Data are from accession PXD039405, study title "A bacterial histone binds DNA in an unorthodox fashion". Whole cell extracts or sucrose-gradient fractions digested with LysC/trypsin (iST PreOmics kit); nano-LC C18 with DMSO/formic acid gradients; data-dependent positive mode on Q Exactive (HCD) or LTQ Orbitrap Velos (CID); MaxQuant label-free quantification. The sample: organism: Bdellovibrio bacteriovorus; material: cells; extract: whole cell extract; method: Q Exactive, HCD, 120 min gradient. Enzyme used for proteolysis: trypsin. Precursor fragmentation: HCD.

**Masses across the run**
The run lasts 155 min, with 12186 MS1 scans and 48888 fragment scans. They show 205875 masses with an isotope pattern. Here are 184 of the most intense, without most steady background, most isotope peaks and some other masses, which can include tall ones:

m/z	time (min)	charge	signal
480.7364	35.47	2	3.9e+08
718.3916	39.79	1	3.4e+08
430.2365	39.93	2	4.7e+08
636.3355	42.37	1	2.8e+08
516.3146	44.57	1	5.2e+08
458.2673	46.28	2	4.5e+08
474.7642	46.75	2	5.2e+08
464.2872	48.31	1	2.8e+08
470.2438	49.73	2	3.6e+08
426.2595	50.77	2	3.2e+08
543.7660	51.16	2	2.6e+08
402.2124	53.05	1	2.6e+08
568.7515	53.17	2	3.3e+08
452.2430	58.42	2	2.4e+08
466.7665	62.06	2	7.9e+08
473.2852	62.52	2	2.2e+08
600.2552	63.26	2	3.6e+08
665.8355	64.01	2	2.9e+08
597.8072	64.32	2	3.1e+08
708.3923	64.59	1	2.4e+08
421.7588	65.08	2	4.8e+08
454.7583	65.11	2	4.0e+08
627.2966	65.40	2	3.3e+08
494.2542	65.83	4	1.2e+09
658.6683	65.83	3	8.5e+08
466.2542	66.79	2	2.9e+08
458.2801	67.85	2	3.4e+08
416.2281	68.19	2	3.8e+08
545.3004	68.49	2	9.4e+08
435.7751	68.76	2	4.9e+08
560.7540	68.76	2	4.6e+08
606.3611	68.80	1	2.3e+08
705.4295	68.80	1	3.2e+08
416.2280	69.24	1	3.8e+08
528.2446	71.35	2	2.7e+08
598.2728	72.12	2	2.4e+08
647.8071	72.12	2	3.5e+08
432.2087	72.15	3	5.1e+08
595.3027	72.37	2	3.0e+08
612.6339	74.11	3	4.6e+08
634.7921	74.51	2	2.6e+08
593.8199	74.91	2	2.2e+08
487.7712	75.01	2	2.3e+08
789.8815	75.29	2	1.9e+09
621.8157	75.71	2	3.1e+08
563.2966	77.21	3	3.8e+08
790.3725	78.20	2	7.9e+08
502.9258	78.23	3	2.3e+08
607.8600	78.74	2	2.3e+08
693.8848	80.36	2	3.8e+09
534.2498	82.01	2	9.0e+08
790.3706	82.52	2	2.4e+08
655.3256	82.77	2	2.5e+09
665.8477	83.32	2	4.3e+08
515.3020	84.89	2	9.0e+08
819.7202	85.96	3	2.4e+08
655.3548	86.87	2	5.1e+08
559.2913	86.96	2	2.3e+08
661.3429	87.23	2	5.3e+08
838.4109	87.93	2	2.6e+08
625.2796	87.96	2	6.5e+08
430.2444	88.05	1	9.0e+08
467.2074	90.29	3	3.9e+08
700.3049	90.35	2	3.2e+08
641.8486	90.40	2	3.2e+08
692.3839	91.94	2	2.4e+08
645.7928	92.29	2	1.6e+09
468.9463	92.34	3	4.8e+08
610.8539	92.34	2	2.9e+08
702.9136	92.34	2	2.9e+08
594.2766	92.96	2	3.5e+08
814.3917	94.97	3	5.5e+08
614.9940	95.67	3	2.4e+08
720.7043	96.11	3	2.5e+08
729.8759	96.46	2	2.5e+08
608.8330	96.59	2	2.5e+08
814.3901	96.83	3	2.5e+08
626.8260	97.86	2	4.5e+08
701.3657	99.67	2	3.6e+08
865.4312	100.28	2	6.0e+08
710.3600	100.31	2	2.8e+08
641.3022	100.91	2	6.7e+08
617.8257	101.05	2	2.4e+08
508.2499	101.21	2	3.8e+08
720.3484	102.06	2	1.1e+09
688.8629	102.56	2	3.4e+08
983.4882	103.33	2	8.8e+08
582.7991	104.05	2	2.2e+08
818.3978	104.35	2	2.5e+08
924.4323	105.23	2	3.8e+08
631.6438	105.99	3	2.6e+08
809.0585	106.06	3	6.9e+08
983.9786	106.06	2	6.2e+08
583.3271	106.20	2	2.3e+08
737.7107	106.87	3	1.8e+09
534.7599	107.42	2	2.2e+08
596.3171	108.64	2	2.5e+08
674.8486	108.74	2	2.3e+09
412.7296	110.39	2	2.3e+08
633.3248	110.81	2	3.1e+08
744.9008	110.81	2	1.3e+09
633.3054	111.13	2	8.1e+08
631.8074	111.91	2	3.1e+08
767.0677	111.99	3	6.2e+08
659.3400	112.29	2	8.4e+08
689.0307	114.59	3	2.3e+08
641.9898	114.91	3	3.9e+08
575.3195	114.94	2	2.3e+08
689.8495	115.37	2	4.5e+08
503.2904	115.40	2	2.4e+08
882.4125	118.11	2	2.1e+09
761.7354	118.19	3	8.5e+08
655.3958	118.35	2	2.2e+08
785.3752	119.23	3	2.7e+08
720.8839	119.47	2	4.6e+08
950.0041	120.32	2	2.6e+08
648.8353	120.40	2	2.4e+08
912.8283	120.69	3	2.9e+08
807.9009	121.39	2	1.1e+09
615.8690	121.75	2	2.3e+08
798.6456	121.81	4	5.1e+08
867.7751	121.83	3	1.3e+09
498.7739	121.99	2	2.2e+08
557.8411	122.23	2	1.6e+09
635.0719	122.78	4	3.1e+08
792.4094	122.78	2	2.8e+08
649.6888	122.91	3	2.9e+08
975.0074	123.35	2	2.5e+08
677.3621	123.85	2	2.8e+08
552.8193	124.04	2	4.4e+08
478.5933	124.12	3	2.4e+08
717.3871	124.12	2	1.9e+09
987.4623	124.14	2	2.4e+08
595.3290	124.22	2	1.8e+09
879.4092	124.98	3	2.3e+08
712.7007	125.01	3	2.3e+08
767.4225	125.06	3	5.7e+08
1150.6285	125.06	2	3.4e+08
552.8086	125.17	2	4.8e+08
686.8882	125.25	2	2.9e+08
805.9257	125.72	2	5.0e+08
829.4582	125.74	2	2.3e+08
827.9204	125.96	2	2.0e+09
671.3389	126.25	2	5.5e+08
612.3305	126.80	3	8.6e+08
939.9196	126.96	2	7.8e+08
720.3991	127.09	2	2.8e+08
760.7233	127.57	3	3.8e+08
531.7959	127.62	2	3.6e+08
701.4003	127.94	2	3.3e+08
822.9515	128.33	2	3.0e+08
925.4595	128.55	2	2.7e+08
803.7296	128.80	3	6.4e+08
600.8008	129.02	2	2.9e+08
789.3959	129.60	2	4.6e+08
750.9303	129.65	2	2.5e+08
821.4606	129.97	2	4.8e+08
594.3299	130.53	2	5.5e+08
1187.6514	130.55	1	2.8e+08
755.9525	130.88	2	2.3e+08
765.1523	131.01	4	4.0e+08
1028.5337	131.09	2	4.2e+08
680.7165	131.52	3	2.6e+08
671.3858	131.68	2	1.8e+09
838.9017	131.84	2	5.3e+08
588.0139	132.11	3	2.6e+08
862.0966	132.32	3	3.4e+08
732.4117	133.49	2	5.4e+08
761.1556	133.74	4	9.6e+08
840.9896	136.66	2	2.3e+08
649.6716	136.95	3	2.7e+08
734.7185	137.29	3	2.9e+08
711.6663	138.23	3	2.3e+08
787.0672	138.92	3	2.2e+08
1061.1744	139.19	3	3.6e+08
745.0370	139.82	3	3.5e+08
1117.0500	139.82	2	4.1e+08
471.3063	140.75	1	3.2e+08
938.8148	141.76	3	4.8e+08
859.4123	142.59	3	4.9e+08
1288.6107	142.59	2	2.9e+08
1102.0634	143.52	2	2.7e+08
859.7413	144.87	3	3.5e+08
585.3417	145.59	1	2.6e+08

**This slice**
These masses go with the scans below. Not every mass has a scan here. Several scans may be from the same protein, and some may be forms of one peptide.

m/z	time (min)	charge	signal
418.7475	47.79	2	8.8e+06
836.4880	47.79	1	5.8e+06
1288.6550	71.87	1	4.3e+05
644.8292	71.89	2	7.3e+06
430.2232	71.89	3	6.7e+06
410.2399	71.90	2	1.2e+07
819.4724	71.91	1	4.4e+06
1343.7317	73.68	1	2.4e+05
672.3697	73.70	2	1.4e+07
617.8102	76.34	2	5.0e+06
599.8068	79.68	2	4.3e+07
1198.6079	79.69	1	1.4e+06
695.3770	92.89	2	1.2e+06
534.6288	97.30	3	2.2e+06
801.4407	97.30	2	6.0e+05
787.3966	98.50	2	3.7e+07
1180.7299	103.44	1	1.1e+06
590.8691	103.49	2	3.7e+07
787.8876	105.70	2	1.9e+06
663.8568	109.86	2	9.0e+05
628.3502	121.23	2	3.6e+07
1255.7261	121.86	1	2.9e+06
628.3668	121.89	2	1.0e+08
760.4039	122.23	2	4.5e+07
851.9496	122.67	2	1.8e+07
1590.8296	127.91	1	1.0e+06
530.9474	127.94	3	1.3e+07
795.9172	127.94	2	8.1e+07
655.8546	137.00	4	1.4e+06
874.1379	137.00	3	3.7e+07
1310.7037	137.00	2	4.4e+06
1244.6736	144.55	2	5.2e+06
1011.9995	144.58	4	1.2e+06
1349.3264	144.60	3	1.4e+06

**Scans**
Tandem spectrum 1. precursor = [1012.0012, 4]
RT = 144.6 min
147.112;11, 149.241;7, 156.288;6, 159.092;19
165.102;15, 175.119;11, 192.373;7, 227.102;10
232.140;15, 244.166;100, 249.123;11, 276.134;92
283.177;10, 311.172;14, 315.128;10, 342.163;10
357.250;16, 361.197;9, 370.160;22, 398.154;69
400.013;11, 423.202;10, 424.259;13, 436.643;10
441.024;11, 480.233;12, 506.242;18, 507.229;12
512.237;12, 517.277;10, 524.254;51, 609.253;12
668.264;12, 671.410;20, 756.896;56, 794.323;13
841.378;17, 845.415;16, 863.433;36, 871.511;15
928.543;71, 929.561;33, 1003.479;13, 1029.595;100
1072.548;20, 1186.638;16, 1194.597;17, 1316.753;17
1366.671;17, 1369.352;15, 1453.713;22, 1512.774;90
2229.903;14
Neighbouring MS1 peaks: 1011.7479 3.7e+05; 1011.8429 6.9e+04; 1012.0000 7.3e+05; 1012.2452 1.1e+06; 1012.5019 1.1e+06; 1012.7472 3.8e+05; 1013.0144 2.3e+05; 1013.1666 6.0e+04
Peaks accounted for: 147.112 y1; 244.166 y2; 357.250 y3; 671.410 y6; 928.543 y9; 1029.595 y10; 1316.753 y13; 276.134 b2; 423.202 b3; 524.254 b4; 863.433 b7; 506.242 b4-H2O; 507.229 b4-NH3; 845.415 b7-H2O; 227.102 internal PE; 249.123 internal FT; 311.172 internal PGGV; 512.237 internal PELGD
Possible peptides:
1) FQFTPELGDNSQM[Oxidation]TFQTGGDSPGGVISSITGTVSNLLPK as its M+1 isotope - 0.45
2) FQFTPELGDNSQMTFQTGGDTPGGVISSITGTVSNLLPK as its M+3 isotope - 0.40
3) anything else - 0.15

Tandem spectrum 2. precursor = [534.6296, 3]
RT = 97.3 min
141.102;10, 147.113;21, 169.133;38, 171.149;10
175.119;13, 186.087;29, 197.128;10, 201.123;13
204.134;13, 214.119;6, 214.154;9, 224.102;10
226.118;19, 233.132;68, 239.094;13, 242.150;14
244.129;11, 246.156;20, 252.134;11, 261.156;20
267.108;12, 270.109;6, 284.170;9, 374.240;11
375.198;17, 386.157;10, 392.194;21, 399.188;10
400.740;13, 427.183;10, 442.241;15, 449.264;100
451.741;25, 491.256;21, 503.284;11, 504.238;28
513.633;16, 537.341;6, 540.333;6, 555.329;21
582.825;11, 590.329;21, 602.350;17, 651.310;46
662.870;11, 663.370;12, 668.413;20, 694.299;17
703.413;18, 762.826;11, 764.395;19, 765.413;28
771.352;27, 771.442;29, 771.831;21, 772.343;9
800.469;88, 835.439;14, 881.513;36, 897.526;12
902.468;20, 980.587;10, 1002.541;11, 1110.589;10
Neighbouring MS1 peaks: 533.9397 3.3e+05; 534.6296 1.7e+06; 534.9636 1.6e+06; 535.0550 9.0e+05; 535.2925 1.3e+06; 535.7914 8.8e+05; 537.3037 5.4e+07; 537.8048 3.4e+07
Peaks accounted for: 147.113 y1; 261.156 y2; 374.240 y3; 503.284 y4; 602.350 y5; 765.413 y6; 902.468 y7; 451.741 y7++; 244.129 y2-NH3; 662.870 y11-NH3++; 197.128 b2-CH4SO; 537.341 b5-CH4SO; 233.132 a2; 663.370 y11-NH3++ M+1
Possible peptides:
1) M[Oxidation]IQLVVHYVELNK - 0.99

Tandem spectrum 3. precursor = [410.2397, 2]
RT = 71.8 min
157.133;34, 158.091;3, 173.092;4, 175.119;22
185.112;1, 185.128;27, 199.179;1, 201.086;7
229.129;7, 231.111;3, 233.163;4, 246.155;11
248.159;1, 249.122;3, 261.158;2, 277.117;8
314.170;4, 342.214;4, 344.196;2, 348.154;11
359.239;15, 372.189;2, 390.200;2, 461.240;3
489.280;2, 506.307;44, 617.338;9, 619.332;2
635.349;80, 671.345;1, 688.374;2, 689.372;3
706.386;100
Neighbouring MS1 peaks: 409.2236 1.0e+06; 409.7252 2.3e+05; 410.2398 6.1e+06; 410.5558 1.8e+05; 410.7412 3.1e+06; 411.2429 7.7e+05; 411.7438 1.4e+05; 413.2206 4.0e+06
Peaks accounted for: 175.119 y1; 246.155 y2; 359.239 y3; 506.307 y4; 635.349 y5; 706.386 y6; 185.128 b2; 314.170 b3; 461.240 b4; 158.091 y1-NH3; 229.129 y2-NH3; 342.214 y3-NH3; 489.280 y4-NH3; 617.338 y5-H2O; 688.374 y6-H2O; 157.133 a2; 173.092 internal AE-CO; 201.086 internal AE; 233.163 internal FI-CO; 249.122 internal EF-CO; 261.158 internal FI; 277.117 internal EF; 348.154 internal AEF; 372.189 internal EFI-H2O; 390.200 internal EFI
Possible peptides:
1) IAEFIAR - 0.99

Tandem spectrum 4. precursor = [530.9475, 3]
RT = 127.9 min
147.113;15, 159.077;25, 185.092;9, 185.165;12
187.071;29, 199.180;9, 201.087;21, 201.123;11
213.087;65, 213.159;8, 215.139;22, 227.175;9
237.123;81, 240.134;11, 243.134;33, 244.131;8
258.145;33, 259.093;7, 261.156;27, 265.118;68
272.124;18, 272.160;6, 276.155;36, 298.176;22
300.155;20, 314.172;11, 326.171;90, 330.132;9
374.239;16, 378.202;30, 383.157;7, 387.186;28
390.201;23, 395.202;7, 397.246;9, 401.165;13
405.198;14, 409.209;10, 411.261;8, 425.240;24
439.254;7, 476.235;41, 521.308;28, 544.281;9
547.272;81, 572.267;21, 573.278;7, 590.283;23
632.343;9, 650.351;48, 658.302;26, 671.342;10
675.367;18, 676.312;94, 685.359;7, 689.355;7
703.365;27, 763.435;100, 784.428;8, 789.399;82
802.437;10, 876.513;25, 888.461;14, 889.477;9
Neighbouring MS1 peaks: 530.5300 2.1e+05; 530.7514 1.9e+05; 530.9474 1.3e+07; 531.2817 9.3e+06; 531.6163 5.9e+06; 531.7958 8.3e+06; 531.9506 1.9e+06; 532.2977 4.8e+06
Peaks accounted for: 147.113 y1; 276.155 y2; 405.198 y3; 476.235 y4; 547.272 y5; 676.312 y6; 789.399 y7; 395.202 y7++; 888.461 y8; 265.118 b2; 378.202 b3; 590.283 b5; 703.365 b6; 802.437 b7; 258.145 y2-H2O; 387.186 y3-H2O; 658.302 y6-H2O; 572.267 b5-H2O; 685.359 b6-H2O; 784.428 b7-H2O; 237.123 a2; 675.367 a6; 185.092 internal PD-CO; 185.165 internal IV-CO; 201.087 internal EA; 213.087 internal PD; 213.159 internal IV; 215.139 internal IE-CO; 243.134 internal IE; 259.093 internal EE; 272.124 internal EAA; 314.172 internal IEA; 326.171 internal LPD; 330.132 internal AEE; 401.165 internal EAAE; 425.240 internal PDIV; 439.254 internal LPDI
Possible peptides:
1) TYLPDIVIEAAEEK - 0.99
Likely interfering peptide: DAILEFLNK/2 at m/z 531.80, with 187.071 b2; 261.156 y2; 300.155 b3; 374.239 y3; 521.308 y4; 650.351 y5; 689.355 b6; 763.435 y6

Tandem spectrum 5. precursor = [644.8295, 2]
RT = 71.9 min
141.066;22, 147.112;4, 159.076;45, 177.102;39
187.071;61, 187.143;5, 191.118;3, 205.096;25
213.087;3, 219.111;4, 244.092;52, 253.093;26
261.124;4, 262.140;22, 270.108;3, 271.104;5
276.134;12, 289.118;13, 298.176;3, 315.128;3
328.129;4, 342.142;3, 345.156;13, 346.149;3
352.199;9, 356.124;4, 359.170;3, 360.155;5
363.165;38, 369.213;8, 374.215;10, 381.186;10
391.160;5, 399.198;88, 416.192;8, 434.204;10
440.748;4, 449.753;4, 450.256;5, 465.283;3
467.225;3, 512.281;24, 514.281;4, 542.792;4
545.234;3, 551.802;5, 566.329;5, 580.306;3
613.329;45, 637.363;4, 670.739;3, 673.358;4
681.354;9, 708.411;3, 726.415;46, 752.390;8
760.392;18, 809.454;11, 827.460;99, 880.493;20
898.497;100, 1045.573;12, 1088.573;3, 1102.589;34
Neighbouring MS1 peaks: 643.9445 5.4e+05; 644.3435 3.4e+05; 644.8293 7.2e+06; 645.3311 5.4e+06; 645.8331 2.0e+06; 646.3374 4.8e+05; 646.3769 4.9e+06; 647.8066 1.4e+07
Peaks accounted for: 147.112 y1; 262.140 y2; 399.198 y3; 512.281 y4; 613.329 y5; 726.415 y6; 827.460 y7; 898.497 y8; 449.753 y8++; 1045.573 y9; 1102.589 y10; 551.802 y10++; 187.071 b2; 244.092 b3; 391.160 b4; 381.186 y3-H2O; 809.454 y7-H2O; 880.493 y8-H2O; 440.748 y8-H2O++; 514.281 y9-H2O++; 542.792 y10-H2O++; 545.234 b6-H2O; 159.076 a2; 363.165 a4; 177.102 internal GF-CO; 191.118 internal FA-CO; 205.096 internal GF; 219.111 internal FA; 253.093 internal HD; 276.134 internal GFA; 352.199 internal TIH; 465.283 internal LTIH; 467.225 internal TIHD
Possible peptides:
1) GEGFATLTIHDK - 0.99

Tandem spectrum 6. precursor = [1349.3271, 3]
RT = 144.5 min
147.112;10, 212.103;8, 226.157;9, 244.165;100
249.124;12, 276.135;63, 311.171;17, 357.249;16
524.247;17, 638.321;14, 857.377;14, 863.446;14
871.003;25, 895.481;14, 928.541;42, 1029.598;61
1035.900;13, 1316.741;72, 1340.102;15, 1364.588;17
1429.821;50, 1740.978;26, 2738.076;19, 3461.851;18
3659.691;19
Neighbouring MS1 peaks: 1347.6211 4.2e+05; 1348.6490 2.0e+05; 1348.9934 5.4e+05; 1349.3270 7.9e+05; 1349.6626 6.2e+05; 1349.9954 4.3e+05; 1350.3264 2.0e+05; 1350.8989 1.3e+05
Peaks accounted for: 147.112 y1; 244.165 y2; 357.249 y3; 928.541 y9; 1029.598 y10; 1316.741 y13; 1429.821 y14; 276.135 b2; 524.247 b4; 1364.588 b12; 212.103 internal PGG; 249.124 internal FT; 311.171 internal PGGV
Possible peptides:
1) FQFTPELGDNSQM[Oxidation]TFQTGGDSPGGVISSITGTVSNLLPK as its M+2 isotope - 0.80
2) FQFTPELGDNSQMTFQTGGDSP[Oxidation]GGVISSITGTVSNLLPK as its M+2 isotope - 0.05

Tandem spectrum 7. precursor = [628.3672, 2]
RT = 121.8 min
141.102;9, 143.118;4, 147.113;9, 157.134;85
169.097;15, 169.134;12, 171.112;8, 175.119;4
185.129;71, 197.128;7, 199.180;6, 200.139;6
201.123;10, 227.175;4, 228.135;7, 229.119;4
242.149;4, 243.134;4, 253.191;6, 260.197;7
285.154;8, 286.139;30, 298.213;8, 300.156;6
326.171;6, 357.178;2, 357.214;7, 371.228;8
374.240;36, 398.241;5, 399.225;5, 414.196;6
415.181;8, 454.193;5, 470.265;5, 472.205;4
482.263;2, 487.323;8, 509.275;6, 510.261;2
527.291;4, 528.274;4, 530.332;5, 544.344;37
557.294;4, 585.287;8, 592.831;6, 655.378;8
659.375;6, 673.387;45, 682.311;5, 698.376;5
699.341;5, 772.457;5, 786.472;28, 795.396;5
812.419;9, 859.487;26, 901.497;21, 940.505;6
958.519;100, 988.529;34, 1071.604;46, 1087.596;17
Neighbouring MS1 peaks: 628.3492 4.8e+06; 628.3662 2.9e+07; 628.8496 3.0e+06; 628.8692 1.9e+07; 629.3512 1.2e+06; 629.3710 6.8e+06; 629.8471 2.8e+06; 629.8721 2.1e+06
Peaks accounted for: 147.113 y1; 260.197 y2; 374.240 y3; 487.323 y4; 544.344 y5; 673.387 y6; 786.472 y7; 901.497 y8; 958.519 y9; 1071.604 y10; 185.129 b2; 298.213 b3; 470.265 b5; 357.214 y3-NH3; 655.378 y6-H2O; 940.505 y9-H2O; 157.134 a2; 143.118 internal LG-CO; 171.112 internal LG; 199.180 internal LL-CO; 200.139 internal IN-CO; 201.123 internal DI-CO; 227.175 internal LL; 228.135 internal IN; 229.119 internal DI; 243.134 internal IE; 285.154 internal GIN; 286.139 internal LGD; 300.156 internal IEG; 398.241 internal GINI; 399.225 internal LLGD; 414.196 internal EGIN; 415.181 internal GDIE
Possible peptides:
1) ALLGDIEGINIK - 0.99

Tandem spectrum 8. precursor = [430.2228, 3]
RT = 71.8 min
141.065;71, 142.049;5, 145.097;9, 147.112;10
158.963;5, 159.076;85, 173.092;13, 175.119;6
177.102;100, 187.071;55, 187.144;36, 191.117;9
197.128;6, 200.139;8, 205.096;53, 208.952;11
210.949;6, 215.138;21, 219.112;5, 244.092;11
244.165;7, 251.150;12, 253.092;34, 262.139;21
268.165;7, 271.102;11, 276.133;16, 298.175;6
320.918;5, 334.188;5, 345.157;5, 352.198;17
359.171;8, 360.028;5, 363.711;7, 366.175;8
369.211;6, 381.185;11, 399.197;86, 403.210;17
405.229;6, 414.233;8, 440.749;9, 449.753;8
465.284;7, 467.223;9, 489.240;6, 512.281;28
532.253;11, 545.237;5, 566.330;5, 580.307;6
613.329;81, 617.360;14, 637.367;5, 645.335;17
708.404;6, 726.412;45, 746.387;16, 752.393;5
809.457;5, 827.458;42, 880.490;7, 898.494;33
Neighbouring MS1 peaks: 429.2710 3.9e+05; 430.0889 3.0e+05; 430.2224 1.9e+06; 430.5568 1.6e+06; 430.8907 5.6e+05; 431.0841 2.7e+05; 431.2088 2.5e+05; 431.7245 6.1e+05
The same neutral mass as scan 5, at another charge and at about the same time. The peaks in common include that scan's y2, y3, y4, y5, y6, y7, y8 and y8++.
Peaks accounted for: 147.112 y1; 262.139 y2; 399.197 y3; 512.281 y4; 613.329 y5; 726.412 y6; 363.711 y6++; 827.458 y7; 414.233 y7++; 898.494 y8; 449.753 y8++; 187.071 b2; 244.092 b3; 381.185 y3-H2O; 708.404 y6-H2O; 405.229 y7-H2O++; 880.490 y8-H2O; 440.749 y8-H2O++; 545.237 b6-H2O; 159.076 a2; 145.097 internal AT-CO; 173.092 internal AT; 177.102 internal GF-CO; 187.144 internal TL-CO; 191.117 internal FA-CO; 197.128 internal TL-H2O; 205.096 internal GF; 215.138 internal TL; 219.112 internal FA; 251.150 internal IH; 253.092 internal HD; 276.133 internal GFA; 334.188 internal TIH-H2O; 352.198 internal TIH; 366.175 internal IHD; 465.284 internal LTIH; 467.223 internal TIHD
Possible peptides:
1) GEGFATLTIHDK - 0.99

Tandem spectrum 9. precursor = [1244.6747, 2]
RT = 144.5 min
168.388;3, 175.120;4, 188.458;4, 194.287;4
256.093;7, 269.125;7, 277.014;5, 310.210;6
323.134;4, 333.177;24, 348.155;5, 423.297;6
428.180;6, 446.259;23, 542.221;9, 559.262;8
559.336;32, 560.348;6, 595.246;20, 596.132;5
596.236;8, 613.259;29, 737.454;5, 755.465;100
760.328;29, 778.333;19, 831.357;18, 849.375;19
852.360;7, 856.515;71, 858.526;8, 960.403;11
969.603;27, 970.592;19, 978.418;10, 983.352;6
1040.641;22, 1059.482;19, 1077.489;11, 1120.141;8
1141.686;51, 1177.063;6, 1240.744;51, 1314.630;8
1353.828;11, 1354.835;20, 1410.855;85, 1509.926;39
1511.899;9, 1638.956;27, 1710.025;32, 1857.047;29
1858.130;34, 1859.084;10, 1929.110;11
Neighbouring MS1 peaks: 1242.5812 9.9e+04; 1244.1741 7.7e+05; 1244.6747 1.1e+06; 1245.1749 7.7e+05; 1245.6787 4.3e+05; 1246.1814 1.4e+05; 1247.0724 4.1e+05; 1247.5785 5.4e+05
Peaks accounted for: 333.177 y3; 446.259 y4; 559.336 y5; 755.465 y7; 856.515 y8; 969.603 y9; 1040.641 y10; 1141.686 y11; 1240.744 y12; 1353.828 y13; 1410.855 y14; 1509.926 y15; 1638.956 y16; 1710.025 y17; 1857.047 y18; 778.333 b8; 849.375 b9; 978.418 b10; 1077.489 b11; 737.454 y7-H2O; 256.093 b3-H2O; 542.221 b6-H2O; 613.259 b7-H2O; 760.328 b8-H2O; 831.357 b9-H2O; 960.403 b10-H2O; 1059.482 b11-H2O; 310.210 internal PVL; 348.155 internal FAE; 423.297 internal PVLL; 1354.835 y13 M+1
Possible peptides:
1) DGTQGTAFAEVGIVTAITPVLLGEK as its M+1 isotope - 0.99

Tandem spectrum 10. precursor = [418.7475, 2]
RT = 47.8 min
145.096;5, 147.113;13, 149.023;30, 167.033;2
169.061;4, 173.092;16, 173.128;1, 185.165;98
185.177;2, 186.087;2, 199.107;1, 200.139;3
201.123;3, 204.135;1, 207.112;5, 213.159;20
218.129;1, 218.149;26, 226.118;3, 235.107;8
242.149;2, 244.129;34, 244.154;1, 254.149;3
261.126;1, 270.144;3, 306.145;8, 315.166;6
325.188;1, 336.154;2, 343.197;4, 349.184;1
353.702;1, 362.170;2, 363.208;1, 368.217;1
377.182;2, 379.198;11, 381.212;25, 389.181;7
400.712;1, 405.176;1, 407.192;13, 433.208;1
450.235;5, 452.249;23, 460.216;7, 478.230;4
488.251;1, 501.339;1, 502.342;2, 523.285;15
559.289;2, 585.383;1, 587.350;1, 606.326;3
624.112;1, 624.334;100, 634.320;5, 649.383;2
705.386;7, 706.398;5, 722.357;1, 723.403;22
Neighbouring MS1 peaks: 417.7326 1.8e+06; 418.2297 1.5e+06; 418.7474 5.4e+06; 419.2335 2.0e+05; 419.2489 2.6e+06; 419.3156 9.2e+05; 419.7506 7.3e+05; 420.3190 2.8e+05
Peaks accounted for: 147.113 y1; 218.149 y2; 381.212 y3; 452.249 y4; 523.285 y5; 624.334 y6; 723.403 y7; 213.159 b2; 200.139 y2-H2O; 201.123 y2-NH3; 606.326 y6-H2O; 705.386 y7-H2O; 185.165 a2; 145.096 internal TA-CO; 173.092 internal TA; 207.112 internal AY-CO; 226.118 internal TAA-H2O; 235.107 internal AY; 244.129 internal TAA; 306.145 internal AAY; 343.197 internal VTAA; 377.182 internal AAYA; 407.192 internal TAAY
Possible peptides:
1) IVTAAYAK - 0.99

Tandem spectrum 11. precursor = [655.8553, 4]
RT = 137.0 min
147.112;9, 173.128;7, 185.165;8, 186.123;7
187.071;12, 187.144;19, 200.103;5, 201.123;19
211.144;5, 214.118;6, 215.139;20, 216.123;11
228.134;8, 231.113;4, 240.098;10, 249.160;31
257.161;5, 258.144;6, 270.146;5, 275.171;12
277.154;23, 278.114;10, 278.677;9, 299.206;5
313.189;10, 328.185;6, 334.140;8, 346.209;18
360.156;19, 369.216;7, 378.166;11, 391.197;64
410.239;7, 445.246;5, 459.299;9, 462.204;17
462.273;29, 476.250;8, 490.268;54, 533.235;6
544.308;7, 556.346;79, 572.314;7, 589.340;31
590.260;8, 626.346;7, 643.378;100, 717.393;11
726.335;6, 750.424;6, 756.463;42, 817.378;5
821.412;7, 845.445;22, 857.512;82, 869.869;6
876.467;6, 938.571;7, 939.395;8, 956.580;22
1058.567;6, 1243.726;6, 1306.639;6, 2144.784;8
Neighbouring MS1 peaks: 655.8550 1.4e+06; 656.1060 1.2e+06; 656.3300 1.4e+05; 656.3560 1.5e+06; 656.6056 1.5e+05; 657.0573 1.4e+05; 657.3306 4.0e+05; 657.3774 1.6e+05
Peaks accounted for: 147.112 y1; 275.171 y2; 346.209 y3; 459.299 y4; 556.346 y5; 278.677 y5++; 643.378 y6; 756.463 y7; 857.512 y8; 956.580 y9; 1243.726 y12; 277.154 b2; 391.197 b3; 490.268 b4; 589.340 b5; 717.393 b6; 845.445 b7; 1306.639 b11; 257.161 y2-H2O; 258.144 y2-NH3; 626.346 y6-NH3; 313.189 y6-H2O++; 938.571 y9-H2O; 572.314 b5-NH3; 249.160 a2; 462.273 a4; 173.128 internal SL-CO; 186.123 internal NV-CO; 187.071 internal GE; 187.144 internal TL-CO; 200.103 internal QA; 201.123 internal SL; 211.144 internal PL; 214.118 internal NV; 215.139 internal TL; 228.134 internal VQ; 278.114 internal YN; 334.140 internal FGE; 369.216 internal SPLA; 410.239 internal PLAQ; 476.250 internal YNVV
Possible peptides:
1) IYNVVQQFGEQASSLVTLSPLAQK - 0.99

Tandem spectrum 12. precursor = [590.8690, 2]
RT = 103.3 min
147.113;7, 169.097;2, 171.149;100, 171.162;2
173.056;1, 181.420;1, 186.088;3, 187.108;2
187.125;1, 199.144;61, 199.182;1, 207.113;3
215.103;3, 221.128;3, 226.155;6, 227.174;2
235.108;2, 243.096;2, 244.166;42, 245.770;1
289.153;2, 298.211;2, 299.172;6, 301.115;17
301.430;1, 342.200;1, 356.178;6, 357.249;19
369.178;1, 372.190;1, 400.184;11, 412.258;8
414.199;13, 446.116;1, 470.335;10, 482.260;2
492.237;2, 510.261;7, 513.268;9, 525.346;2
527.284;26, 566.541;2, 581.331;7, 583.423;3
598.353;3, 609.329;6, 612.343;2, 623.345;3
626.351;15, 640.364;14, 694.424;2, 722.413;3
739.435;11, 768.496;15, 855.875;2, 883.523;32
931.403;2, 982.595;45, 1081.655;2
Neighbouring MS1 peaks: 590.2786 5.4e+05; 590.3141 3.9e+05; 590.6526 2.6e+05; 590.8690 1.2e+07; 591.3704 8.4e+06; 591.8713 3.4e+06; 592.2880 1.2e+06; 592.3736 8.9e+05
Peaks accounted for: 147.113 y1; 244.166 y2; 357.249 y3; 470.335 y4; 583.423 y5; 768.496 y7; 883.523 y8; 982.595 y9; 1081.655 y10; 199.144 b2; 298.211 b3; 226.155 y2-H2O; 171.149 a2; 173.056 internal DG; 186.088 internal GQ; 187.108 internal VD-CO; 199.182 internal IL-CO; 215.103 internal VD; 227.174 internal IL; 299.172 internal GQI; 301.115 internal DGQ; 400.184 internal VDGQ; 412.258 internal GQIL; 414.199 internal DGQI
Possible peptides:
1) VVVDGQILLPK - 0.99

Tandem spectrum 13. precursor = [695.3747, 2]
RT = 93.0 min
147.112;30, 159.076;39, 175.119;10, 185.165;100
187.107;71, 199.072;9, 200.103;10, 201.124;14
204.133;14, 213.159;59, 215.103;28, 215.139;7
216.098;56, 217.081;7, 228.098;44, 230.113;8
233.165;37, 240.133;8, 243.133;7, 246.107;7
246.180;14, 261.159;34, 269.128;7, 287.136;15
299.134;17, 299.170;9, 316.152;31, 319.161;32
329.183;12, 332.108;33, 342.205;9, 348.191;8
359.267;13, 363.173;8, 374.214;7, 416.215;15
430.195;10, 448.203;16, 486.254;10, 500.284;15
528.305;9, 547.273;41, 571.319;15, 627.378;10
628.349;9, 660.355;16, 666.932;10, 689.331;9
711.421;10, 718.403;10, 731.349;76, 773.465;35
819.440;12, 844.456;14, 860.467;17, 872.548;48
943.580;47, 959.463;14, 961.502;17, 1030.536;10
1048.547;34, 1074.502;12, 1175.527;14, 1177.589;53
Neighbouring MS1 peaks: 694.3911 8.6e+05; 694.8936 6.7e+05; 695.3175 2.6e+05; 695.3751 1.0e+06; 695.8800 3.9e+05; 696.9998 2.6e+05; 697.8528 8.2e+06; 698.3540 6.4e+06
Peaks accounted for: 147.112 y1; 204.133 y2; 319.161 y3; 448.203 y4; 547.273 y5; 660.355 y6; 860.467 y8; 1048.547 y10; 1177.589 y11; 213.159 b2; 342.205 b3; 187.107 y2-NH3; 430.195 y4-H2O; 1030.536 y10-H2O; 185.165 a2
Possible peptides:
1) VLESTSLIVEDGK - 0.99

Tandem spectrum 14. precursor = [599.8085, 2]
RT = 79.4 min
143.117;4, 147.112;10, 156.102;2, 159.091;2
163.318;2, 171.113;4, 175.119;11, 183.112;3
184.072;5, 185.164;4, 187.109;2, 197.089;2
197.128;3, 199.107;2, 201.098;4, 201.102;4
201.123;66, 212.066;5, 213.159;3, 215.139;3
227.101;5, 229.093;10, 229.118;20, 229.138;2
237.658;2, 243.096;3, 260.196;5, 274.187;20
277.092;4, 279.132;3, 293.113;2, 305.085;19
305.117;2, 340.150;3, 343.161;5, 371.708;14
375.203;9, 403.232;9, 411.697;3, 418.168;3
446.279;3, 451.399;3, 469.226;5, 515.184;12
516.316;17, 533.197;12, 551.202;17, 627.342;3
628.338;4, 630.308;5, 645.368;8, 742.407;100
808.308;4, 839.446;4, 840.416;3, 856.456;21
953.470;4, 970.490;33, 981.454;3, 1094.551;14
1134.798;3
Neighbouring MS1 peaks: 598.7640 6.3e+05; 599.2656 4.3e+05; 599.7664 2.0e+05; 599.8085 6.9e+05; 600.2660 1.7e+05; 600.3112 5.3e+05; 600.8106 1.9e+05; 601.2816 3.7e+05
Peaks accounted for: 175.119 y1; 274.187 y2; 403.232 y3; 516.316 y4; 645.368 y5; 742.407 y6; 371.708 y6++; 856.456 y7; 970.490 y8; 229.118 b2; 343.161 b3; 627.342 y5-H2O; 628.338 y5-NH3; 953.470 y8-NH3; 201.123 a2; 199.107 internal PE-CO; 201.098 internal NN-CO; 227.101 internal PE; 229.093 internal NN; 469.226 internal PEIE
Possible peptides:
1) DINNPEIEVR - 0.99

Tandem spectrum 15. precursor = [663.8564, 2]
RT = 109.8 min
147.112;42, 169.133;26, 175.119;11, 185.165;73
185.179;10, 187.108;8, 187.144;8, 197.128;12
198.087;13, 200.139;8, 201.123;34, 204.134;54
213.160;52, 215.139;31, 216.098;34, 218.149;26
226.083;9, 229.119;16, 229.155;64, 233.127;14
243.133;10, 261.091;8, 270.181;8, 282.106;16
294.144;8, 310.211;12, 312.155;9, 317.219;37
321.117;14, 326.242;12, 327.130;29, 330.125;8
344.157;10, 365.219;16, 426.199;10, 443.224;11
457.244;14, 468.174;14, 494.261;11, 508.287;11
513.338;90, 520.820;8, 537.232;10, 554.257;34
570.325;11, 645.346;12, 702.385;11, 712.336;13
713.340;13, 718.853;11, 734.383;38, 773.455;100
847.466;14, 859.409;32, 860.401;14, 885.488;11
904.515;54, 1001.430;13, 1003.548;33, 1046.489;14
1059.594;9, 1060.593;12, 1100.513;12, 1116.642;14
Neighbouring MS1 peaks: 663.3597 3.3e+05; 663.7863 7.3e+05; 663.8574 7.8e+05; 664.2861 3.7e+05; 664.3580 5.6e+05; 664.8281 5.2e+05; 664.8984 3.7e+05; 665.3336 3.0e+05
Peaks accounted for: 147.112 y1; 204.134 y2; 317.219 y3; 513.338 y5; 773.455 y7; 508.287 y9++; 312.155 b3; 426.199 b4; 554.257 b5; 187.108 y2-NH3; 294.144 b3-H2O; 537.232 b5-NH3; 270.181 internal VIG; 310.211 internal PVI; 344.157 internal TNQ; 443.224 internal VTNQ; 457.244 internal PYPV; 570.325 internal PYPVI
Possible peptides:
1) [Gln->pyro-Glu]-QVTNQPYPVIGK - 0.99

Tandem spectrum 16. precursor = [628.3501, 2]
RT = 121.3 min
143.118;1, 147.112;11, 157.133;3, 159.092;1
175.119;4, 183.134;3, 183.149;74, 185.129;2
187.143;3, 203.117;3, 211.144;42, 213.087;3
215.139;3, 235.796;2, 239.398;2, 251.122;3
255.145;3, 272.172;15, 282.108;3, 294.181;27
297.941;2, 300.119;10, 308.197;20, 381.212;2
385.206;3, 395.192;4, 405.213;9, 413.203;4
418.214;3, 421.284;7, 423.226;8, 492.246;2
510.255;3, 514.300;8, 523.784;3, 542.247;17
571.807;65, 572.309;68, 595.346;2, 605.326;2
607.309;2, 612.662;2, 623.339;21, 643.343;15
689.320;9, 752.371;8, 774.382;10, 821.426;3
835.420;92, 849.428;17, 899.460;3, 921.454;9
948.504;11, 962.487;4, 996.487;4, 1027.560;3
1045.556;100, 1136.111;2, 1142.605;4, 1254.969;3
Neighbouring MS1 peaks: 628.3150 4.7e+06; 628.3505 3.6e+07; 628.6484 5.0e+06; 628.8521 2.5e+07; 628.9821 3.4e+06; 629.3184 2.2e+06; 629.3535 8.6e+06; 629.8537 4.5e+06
Peaks accounted for: 147.112 y1; 294.181 y2; 423.226 y3; 623.339 y5; 835.420 y7; 418.214 y7++; 948.504 y8; 1045.556 y9; 1142.605 y10; 571.807 y10++; 211.144 b2; 308.197 b3; 421.284 b4; 405.213 y3-H2O; 605.326 y5-H2O; 183.149 a2; 213.087 internal PD; 282.108 internal PDS-H2O; 300.119 internal PDS; 413.203 internal LPDS; 510.255 internal PLPDS; 542.247 internal PDSIE; 607.309 internal PPLPDS; 572.309 y10++ M+1
Possible peptides:
1) LPPLPDSIEFK - 0.98
Likely interfering peptide: GIWNHGSPLFMEIEPR/3 at m/z 628.31, with 175.119 y1; 272.172 y2; 514.300 y4; 643.343 y5; 774.382 y6; 921.454 y7; 962.487 b9

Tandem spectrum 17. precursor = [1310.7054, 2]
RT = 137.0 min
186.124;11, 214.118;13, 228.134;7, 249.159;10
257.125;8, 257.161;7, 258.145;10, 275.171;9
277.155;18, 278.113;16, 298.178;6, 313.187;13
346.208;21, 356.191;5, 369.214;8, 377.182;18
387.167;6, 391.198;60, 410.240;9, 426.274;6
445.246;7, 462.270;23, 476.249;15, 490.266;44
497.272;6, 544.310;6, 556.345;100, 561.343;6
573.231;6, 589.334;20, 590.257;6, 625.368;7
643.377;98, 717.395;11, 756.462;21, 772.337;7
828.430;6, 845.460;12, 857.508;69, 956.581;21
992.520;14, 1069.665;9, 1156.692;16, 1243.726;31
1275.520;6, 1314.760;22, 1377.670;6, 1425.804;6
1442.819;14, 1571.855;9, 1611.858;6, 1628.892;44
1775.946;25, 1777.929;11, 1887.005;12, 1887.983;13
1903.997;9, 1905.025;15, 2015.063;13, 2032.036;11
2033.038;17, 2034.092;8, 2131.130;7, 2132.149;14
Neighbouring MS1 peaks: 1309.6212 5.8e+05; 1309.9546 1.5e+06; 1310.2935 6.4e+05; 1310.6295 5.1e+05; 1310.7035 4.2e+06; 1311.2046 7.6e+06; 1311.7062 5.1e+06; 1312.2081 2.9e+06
The same neutral mass as scan 11, in a different charge state and at about the same time. Shared peaks include that scan's y2, y3, y5, y6, y7, y8, y9 and y12.
Peaks accounted for: 275.171 y2; 346.208 y3; 556.345 y5; 643.377 y6; 756.462 y7; 857.508 y8; 956.581 y9; 1069.665 y10; 1156.692 y11; 1243.726 y12; 1314.760 y13; 1442.819 y14; 1571.855 y15; 1628.892 y16; 1775.946 y17; 1903.997 y18; 2131.130 y20; 277.155 b2; 391.198 b3; 490.266 b4; 589.334 b5; 717.395 b6; 845.460 b7; 992.520 b8; 1377.670 b12; 257.161 y2-H2O; 258.145 y2-NH3; 625.368 y6-H2O; 1425.804 y14-NH3; 1611.858 y16-NH3; 828.430 b7-NH3; 249.159 a2; 462.270 a4; 561.343 a5; 186.124 internal NV-CO; 214.118 internal NV; 228.134 internal VQ; 257.125 internal QQ; 278.113 internal YN; 298.178 internal LSP; 313.187 internal NVV; 356.191 internal VQQ; 369.214 internal SPLA; 377.182 internal YNV; 410.240 internal PLAQ; 476.249 internal YNVV; 2132.149 y20 M+1
Possible peptides:
1) IYNVVQQFGEQASSLVTLSPLAQK - 0.99

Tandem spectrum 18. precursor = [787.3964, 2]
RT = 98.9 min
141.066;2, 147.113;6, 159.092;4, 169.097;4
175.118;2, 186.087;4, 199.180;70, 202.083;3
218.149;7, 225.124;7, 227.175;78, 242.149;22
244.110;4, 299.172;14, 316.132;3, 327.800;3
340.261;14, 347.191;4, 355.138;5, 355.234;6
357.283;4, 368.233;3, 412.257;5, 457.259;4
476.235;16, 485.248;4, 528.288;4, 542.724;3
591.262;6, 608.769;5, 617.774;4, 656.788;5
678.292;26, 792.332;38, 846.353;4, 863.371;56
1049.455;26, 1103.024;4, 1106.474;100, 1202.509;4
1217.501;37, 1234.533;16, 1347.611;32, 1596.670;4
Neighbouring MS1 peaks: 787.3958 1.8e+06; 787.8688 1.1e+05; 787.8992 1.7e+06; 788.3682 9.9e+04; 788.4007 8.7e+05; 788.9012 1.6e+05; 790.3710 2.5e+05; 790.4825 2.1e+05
Peaks accounted for: 147.113 y1; 218.149 y2; 347.191 y3; 476.235 y4; 591.262 y5; 678.292 y6; 792.332 y7; 863.371 y8; 1049.455 y9; 1106.474 y10; 1234.533 y11; 617.774 y11++; 1347.611 y12; 227.175 b2; 340.261 b3; 846.353 y8-NH3; 1217.501 y11-NH3; 608.769 y11-H2O++; 199.180 a2; 186.087 internal QG; 202.083 internal NS; 242.149 internal LQ; 244.110 internal GW; 299.172 internal LQG; 355.234 internal ILQ; 412.257 internal ILQG; 485.248 internal LQGW; 159.092 imm W
Possible peptides:
1) IILQGWANSDEEAK - 0.99

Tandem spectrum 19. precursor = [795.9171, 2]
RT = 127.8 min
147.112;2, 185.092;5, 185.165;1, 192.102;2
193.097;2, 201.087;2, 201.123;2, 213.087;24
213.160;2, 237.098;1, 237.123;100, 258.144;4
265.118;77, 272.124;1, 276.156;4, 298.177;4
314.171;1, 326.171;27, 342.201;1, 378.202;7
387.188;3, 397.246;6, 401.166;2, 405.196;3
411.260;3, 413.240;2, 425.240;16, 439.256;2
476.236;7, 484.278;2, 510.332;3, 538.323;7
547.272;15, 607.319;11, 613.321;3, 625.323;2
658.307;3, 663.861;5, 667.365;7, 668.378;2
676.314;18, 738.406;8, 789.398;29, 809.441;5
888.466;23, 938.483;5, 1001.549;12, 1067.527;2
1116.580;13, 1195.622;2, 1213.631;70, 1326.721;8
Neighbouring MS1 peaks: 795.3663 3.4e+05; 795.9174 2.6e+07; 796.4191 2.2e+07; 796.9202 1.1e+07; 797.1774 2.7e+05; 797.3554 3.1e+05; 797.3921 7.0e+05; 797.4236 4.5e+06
The same neutral mass as scan 4, in a different charge state and at about the same time. Recurring here: that scan's y1, y2, y3, y4, y5, y6, y7 and y8.
Peaks accounted for: 147.112 y1; 276.156 y2; 405.196 y3; 476.236 y4; 547.272 y5; 676.314 y6; 789.398 y7; 888.466 y8; 1001.549 y9; 1116.580 y10; 1213.631 y11; 607.319 y11++; 1326.721 y12; 663.861 y12++; 265.118 b2; 378.202 b3; 258.144 y2-H2O; 387.188 y3-H2O; 658.307 y6-H2O; 1195.622 y11-H2O; 237.123 a2; 185.092 internal PD-CO; 185.165 internal IV-CO; 201.087 internal EA; 213.087 internal PD; 213.160 internal IV; 272.124 internal EAA; 314.171 internal IEA; 326.171 internal LPD; 342.201 internal VIE; 401.166 internal EAAE; 413.240 internal VIEA; 425.240 internal PDIV; 439.256 internal LPDI; 538.323 internal PDIVI; 667.365 internal PDIVIE
Possible peptides:
1) TYLPDIVIEAAEEK - 0.99

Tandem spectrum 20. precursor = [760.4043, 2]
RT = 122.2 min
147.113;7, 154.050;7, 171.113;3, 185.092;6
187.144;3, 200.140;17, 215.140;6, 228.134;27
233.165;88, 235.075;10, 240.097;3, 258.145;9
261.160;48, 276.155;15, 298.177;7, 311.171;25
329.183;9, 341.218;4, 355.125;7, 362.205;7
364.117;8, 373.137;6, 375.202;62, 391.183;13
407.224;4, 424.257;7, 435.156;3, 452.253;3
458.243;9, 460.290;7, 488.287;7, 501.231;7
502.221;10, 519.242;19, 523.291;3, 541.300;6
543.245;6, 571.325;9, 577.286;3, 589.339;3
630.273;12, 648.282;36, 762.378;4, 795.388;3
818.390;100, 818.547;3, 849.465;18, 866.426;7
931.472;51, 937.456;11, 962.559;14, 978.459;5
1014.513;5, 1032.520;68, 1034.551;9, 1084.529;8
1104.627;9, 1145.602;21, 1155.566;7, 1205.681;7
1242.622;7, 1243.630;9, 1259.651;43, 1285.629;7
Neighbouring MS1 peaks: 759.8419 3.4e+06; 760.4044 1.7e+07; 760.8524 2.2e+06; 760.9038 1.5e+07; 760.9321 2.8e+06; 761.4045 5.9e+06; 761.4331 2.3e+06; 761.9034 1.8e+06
Peaks accounted for: 147.113 y1; 276.155 y2; 391.183 y3; 519.242 y4; 648.282 y5; 818.390 y7; 931.472 y8; 1032.520 y9; 1145.602 y10; 1259.651 y11; 261.160 b2; 375.202 b3; 488.287 b4; 589.339 b5; 258.145 y2-H2O; 501.231 y4-H2O; 630.273 y5-H2O; 1014.513 y9-H2O; 1242.622 y11-NH3; 571.325 b5-H2O; 233.165 a2; 460.290 a4; 171.113 internal LG; 187.144 internal LT-CO; 200.140 internal IN-CO; 215.140 internal LT; 228.134 internal IN; 311.171 internal NLT-H2O; 329.183 internal NLT; 341.218 internal INL; 355.125 internal EQD-H2O; 373.137 internal EQD; 1243.630 y11-NH3 M+1
Possible peptides:
1) FINLTLGIEQDEK - 0.99
Likely interfering peptide: TTLTAAITTTLAASGK/2 at m/z 760.93, with 362.205 y4; 849.465 y9; 1104.627 y12; 1205.681 y13

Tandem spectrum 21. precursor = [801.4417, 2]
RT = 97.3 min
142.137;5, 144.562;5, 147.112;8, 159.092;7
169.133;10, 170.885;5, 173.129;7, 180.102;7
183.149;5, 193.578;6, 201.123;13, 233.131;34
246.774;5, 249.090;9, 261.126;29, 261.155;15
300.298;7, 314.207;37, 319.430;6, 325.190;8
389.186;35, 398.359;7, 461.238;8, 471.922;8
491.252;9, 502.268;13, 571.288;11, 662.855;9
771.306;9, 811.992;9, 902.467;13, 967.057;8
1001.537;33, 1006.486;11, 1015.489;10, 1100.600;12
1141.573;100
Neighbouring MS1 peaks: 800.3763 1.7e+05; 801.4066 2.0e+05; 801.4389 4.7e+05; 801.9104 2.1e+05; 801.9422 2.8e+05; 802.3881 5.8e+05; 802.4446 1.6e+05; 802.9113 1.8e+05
The same neutral mass as scan 2, in a different charge state and at about the same time. Recurring here: that scan's y1, y2 and y7.
Peaks accounted for: 147.112 y1; 261.155 y2; 902.467 y7; 1001.537 y8; 1100.600 y9; 261.126 b2; 389.186 b3; 502.268 b4; 662.855 b11-NH3++; 233.131 a2
Possible peptides:
1) M[Oxidation]IQLVVHYVELNK - 0.99

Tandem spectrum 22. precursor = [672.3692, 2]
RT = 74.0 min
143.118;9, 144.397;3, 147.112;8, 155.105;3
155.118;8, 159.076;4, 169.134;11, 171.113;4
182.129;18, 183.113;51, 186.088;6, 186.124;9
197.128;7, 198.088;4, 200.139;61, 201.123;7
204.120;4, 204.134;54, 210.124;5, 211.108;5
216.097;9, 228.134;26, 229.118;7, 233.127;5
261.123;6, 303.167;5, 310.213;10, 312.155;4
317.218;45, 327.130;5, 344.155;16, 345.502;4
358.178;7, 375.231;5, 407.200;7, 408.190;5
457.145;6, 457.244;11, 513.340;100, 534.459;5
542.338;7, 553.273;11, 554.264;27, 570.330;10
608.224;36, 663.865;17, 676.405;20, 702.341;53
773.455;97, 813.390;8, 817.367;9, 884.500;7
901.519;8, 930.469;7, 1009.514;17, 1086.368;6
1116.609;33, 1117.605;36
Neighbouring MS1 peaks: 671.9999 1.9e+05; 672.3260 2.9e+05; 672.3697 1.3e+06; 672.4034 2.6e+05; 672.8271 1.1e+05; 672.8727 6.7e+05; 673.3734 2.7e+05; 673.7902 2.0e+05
Against scan 15, the neutral mass is about 17.03 Da heavier. Recurring here: that scan's y1, y2, y3, y5 and y7.
Peaks accounted for: 147.112 y1; 204.134 y2; 317.218 y3; 513.340 y5; 676.405 y6; 773.455 y7; 901.519 y8; 1116.609 y10; 228.134 b2; 186.124 y2-H2O; 884.500 y8-NH3; 210.124 b2-H2O; 211.108 b2-NH3; 312.155 b3-NH3; 553.273 b5-H2O; 554.264 b5-NH3; 813.390 b7-H2O; 1009.514 b9-H2O; 200.139 a2; 663.865 parent-NH3++; 143.118 internal IG-CO; 169.134 internal PV-CO; 171.113 internal IG; 183.113 internal VT-H2O; 197.128 internal PV; 198.088 internal TN-H2O; 201.123 internal VT; 216.097 internal TN; 233.127 internal PY-CO; 261.123 internal PY; 310.213 internal PVI; 344.155 internal TNQ; 358.178 internal PYP; 457.244 internal PYPV; 570.330 internal PYPVI; 1117.605 y10 M+1
Possible peptides:
1) QVTNQPYPVIGK - 0.99

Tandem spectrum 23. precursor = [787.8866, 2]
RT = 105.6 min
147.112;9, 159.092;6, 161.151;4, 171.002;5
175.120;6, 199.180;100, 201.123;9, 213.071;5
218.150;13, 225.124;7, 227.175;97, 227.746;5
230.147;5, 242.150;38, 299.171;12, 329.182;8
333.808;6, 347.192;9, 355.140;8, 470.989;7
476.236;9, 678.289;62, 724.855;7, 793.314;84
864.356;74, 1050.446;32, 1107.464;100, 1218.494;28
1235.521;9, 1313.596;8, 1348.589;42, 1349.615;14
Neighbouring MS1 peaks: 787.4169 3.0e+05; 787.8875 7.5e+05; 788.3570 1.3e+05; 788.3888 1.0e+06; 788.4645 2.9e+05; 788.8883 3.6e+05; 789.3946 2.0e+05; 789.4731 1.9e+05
Relative to scan 18, the neutral mass is about 0.98 Da heavier. Recurring here: that scan's b2, y1, y2, y3, y4 and y6. Shifted by that mass: that scan's y7 to 793.314, y8 to 864.356, y9 to 1050.446, y10 to 1107.464, y11 to 1235.521.
Peaks accounted for: 147.112 y1; 218.150 y2; 347.192 y3; 476.236 y4; 678.289 y6; 793.314 y7; 864.356 y8; 1050.446 y9; 1107.464 y10; 1235.521 y11; 1348.589 y12; 227.175 b2; 201.123 y2-NH3; 329.182 y3-H2O; 1218.494 y11-NH3; 199.180 a2; 242.150 internal LQ; 299.171 internal LQG; 159.092 imm W
Possible peptides:
1) IILQGWAN[Deamidated]SDEEAK - 0.99

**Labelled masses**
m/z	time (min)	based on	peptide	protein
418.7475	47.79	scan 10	IVTAAYAK	PilQ
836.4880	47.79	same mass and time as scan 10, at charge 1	IVTAAYAK	PilQ
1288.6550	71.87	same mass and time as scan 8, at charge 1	GEGFATLTIHDK	PilQ
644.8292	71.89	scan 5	GEGFATLTIHDK	PilQ
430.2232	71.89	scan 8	GEGFATLTIHDK	PilQ
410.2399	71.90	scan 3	IAEFIAR	PilQ
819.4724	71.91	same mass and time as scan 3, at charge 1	IAEFIAR	PilQ
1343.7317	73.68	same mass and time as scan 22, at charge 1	QVTNQPYPVIGK	PilQ
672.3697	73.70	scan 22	QVTNQPYPVIGK	PilQ
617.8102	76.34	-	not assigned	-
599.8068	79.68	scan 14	DINNPEIEVR	PilQ
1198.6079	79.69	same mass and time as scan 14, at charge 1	DINNPEIEVR	PilQ
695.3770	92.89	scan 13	VLESTSLIVEDGK	PilQ
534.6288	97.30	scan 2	M[Oxidation]IQLVVHYVELNK	PilQ
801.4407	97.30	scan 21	M[Oxidation]IQLVVHYVELNK	PilQ
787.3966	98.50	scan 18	IILQGWANSDEEAK	PilQ
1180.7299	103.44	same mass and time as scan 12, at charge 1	VVVDGQILLPK	PilQ
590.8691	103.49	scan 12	VVVDGQILLPK	PilQ
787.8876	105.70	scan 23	IILQGWAN[Deamidated]SDEEAK	PilQ
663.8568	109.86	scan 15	[Gln->pyro-Glu]-QVTNQPYPVIGK	PilQ
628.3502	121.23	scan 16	LPPLPDSIEFK	PilQ
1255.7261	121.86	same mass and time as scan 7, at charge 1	ALLGDIEGINIK	PilQ
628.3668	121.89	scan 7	ALLGDIEGINIK	PilQ
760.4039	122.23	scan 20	FINLTLGIEQDEK	PilQ
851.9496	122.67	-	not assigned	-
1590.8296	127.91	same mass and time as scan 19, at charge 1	TYLPDIVIEAAEEK	PilQ
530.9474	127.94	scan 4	TYLPDIVIEAAEEK	PilQ
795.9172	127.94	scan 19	TYLPDIVIEAAEEK	PilQ
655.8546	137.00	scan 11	IYNVVQQFGEQASSLVTLSPLAQK	PilQ
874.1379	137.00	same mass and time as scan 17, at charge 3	IYNVVQQFGEQASSLVTLSPLAQK	PilQ
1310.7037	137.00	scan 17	IYNVVQQFGEQASSLVTLSPLAQK	PilQ
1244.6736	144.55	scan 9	DGTQGTAFAEVGIVTAITPVLLGEK as its M+1 isotope	PilQ
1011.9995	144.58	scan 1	FQFTPELGDNSQM[Oxidation]TFQTGGDSPGGVISSITGTVSNLLPK as its M+1 isotope (only a guess)	PilQ, if the peptide is right
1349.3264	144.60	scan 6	FQFTPELGDNSQM[Oxidation]TFQTGGDSPGGVISSITGTVSNLLPK as its M+2 isotope (site uncertain)	PilQ

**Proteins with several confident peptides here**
- Scans 2, 3, 4, 5, 6, 7, 8, 9, 10, 11, 12, 13, 14, 15, 16, 17, 18, 19, 20, 21, 22 and 23: 16 peptides of Putative pilus assembly transmembrane protein (PilQ, Q6MRH2). These scans cover residues 47-70, 76-83, 94-105, 132-143, 149-159, 164-187, 189-205, 211-224, 232-245, 275-287, 295-333, 345-357 and 363-399 of its 509 residues. Scan 1 may belong here too.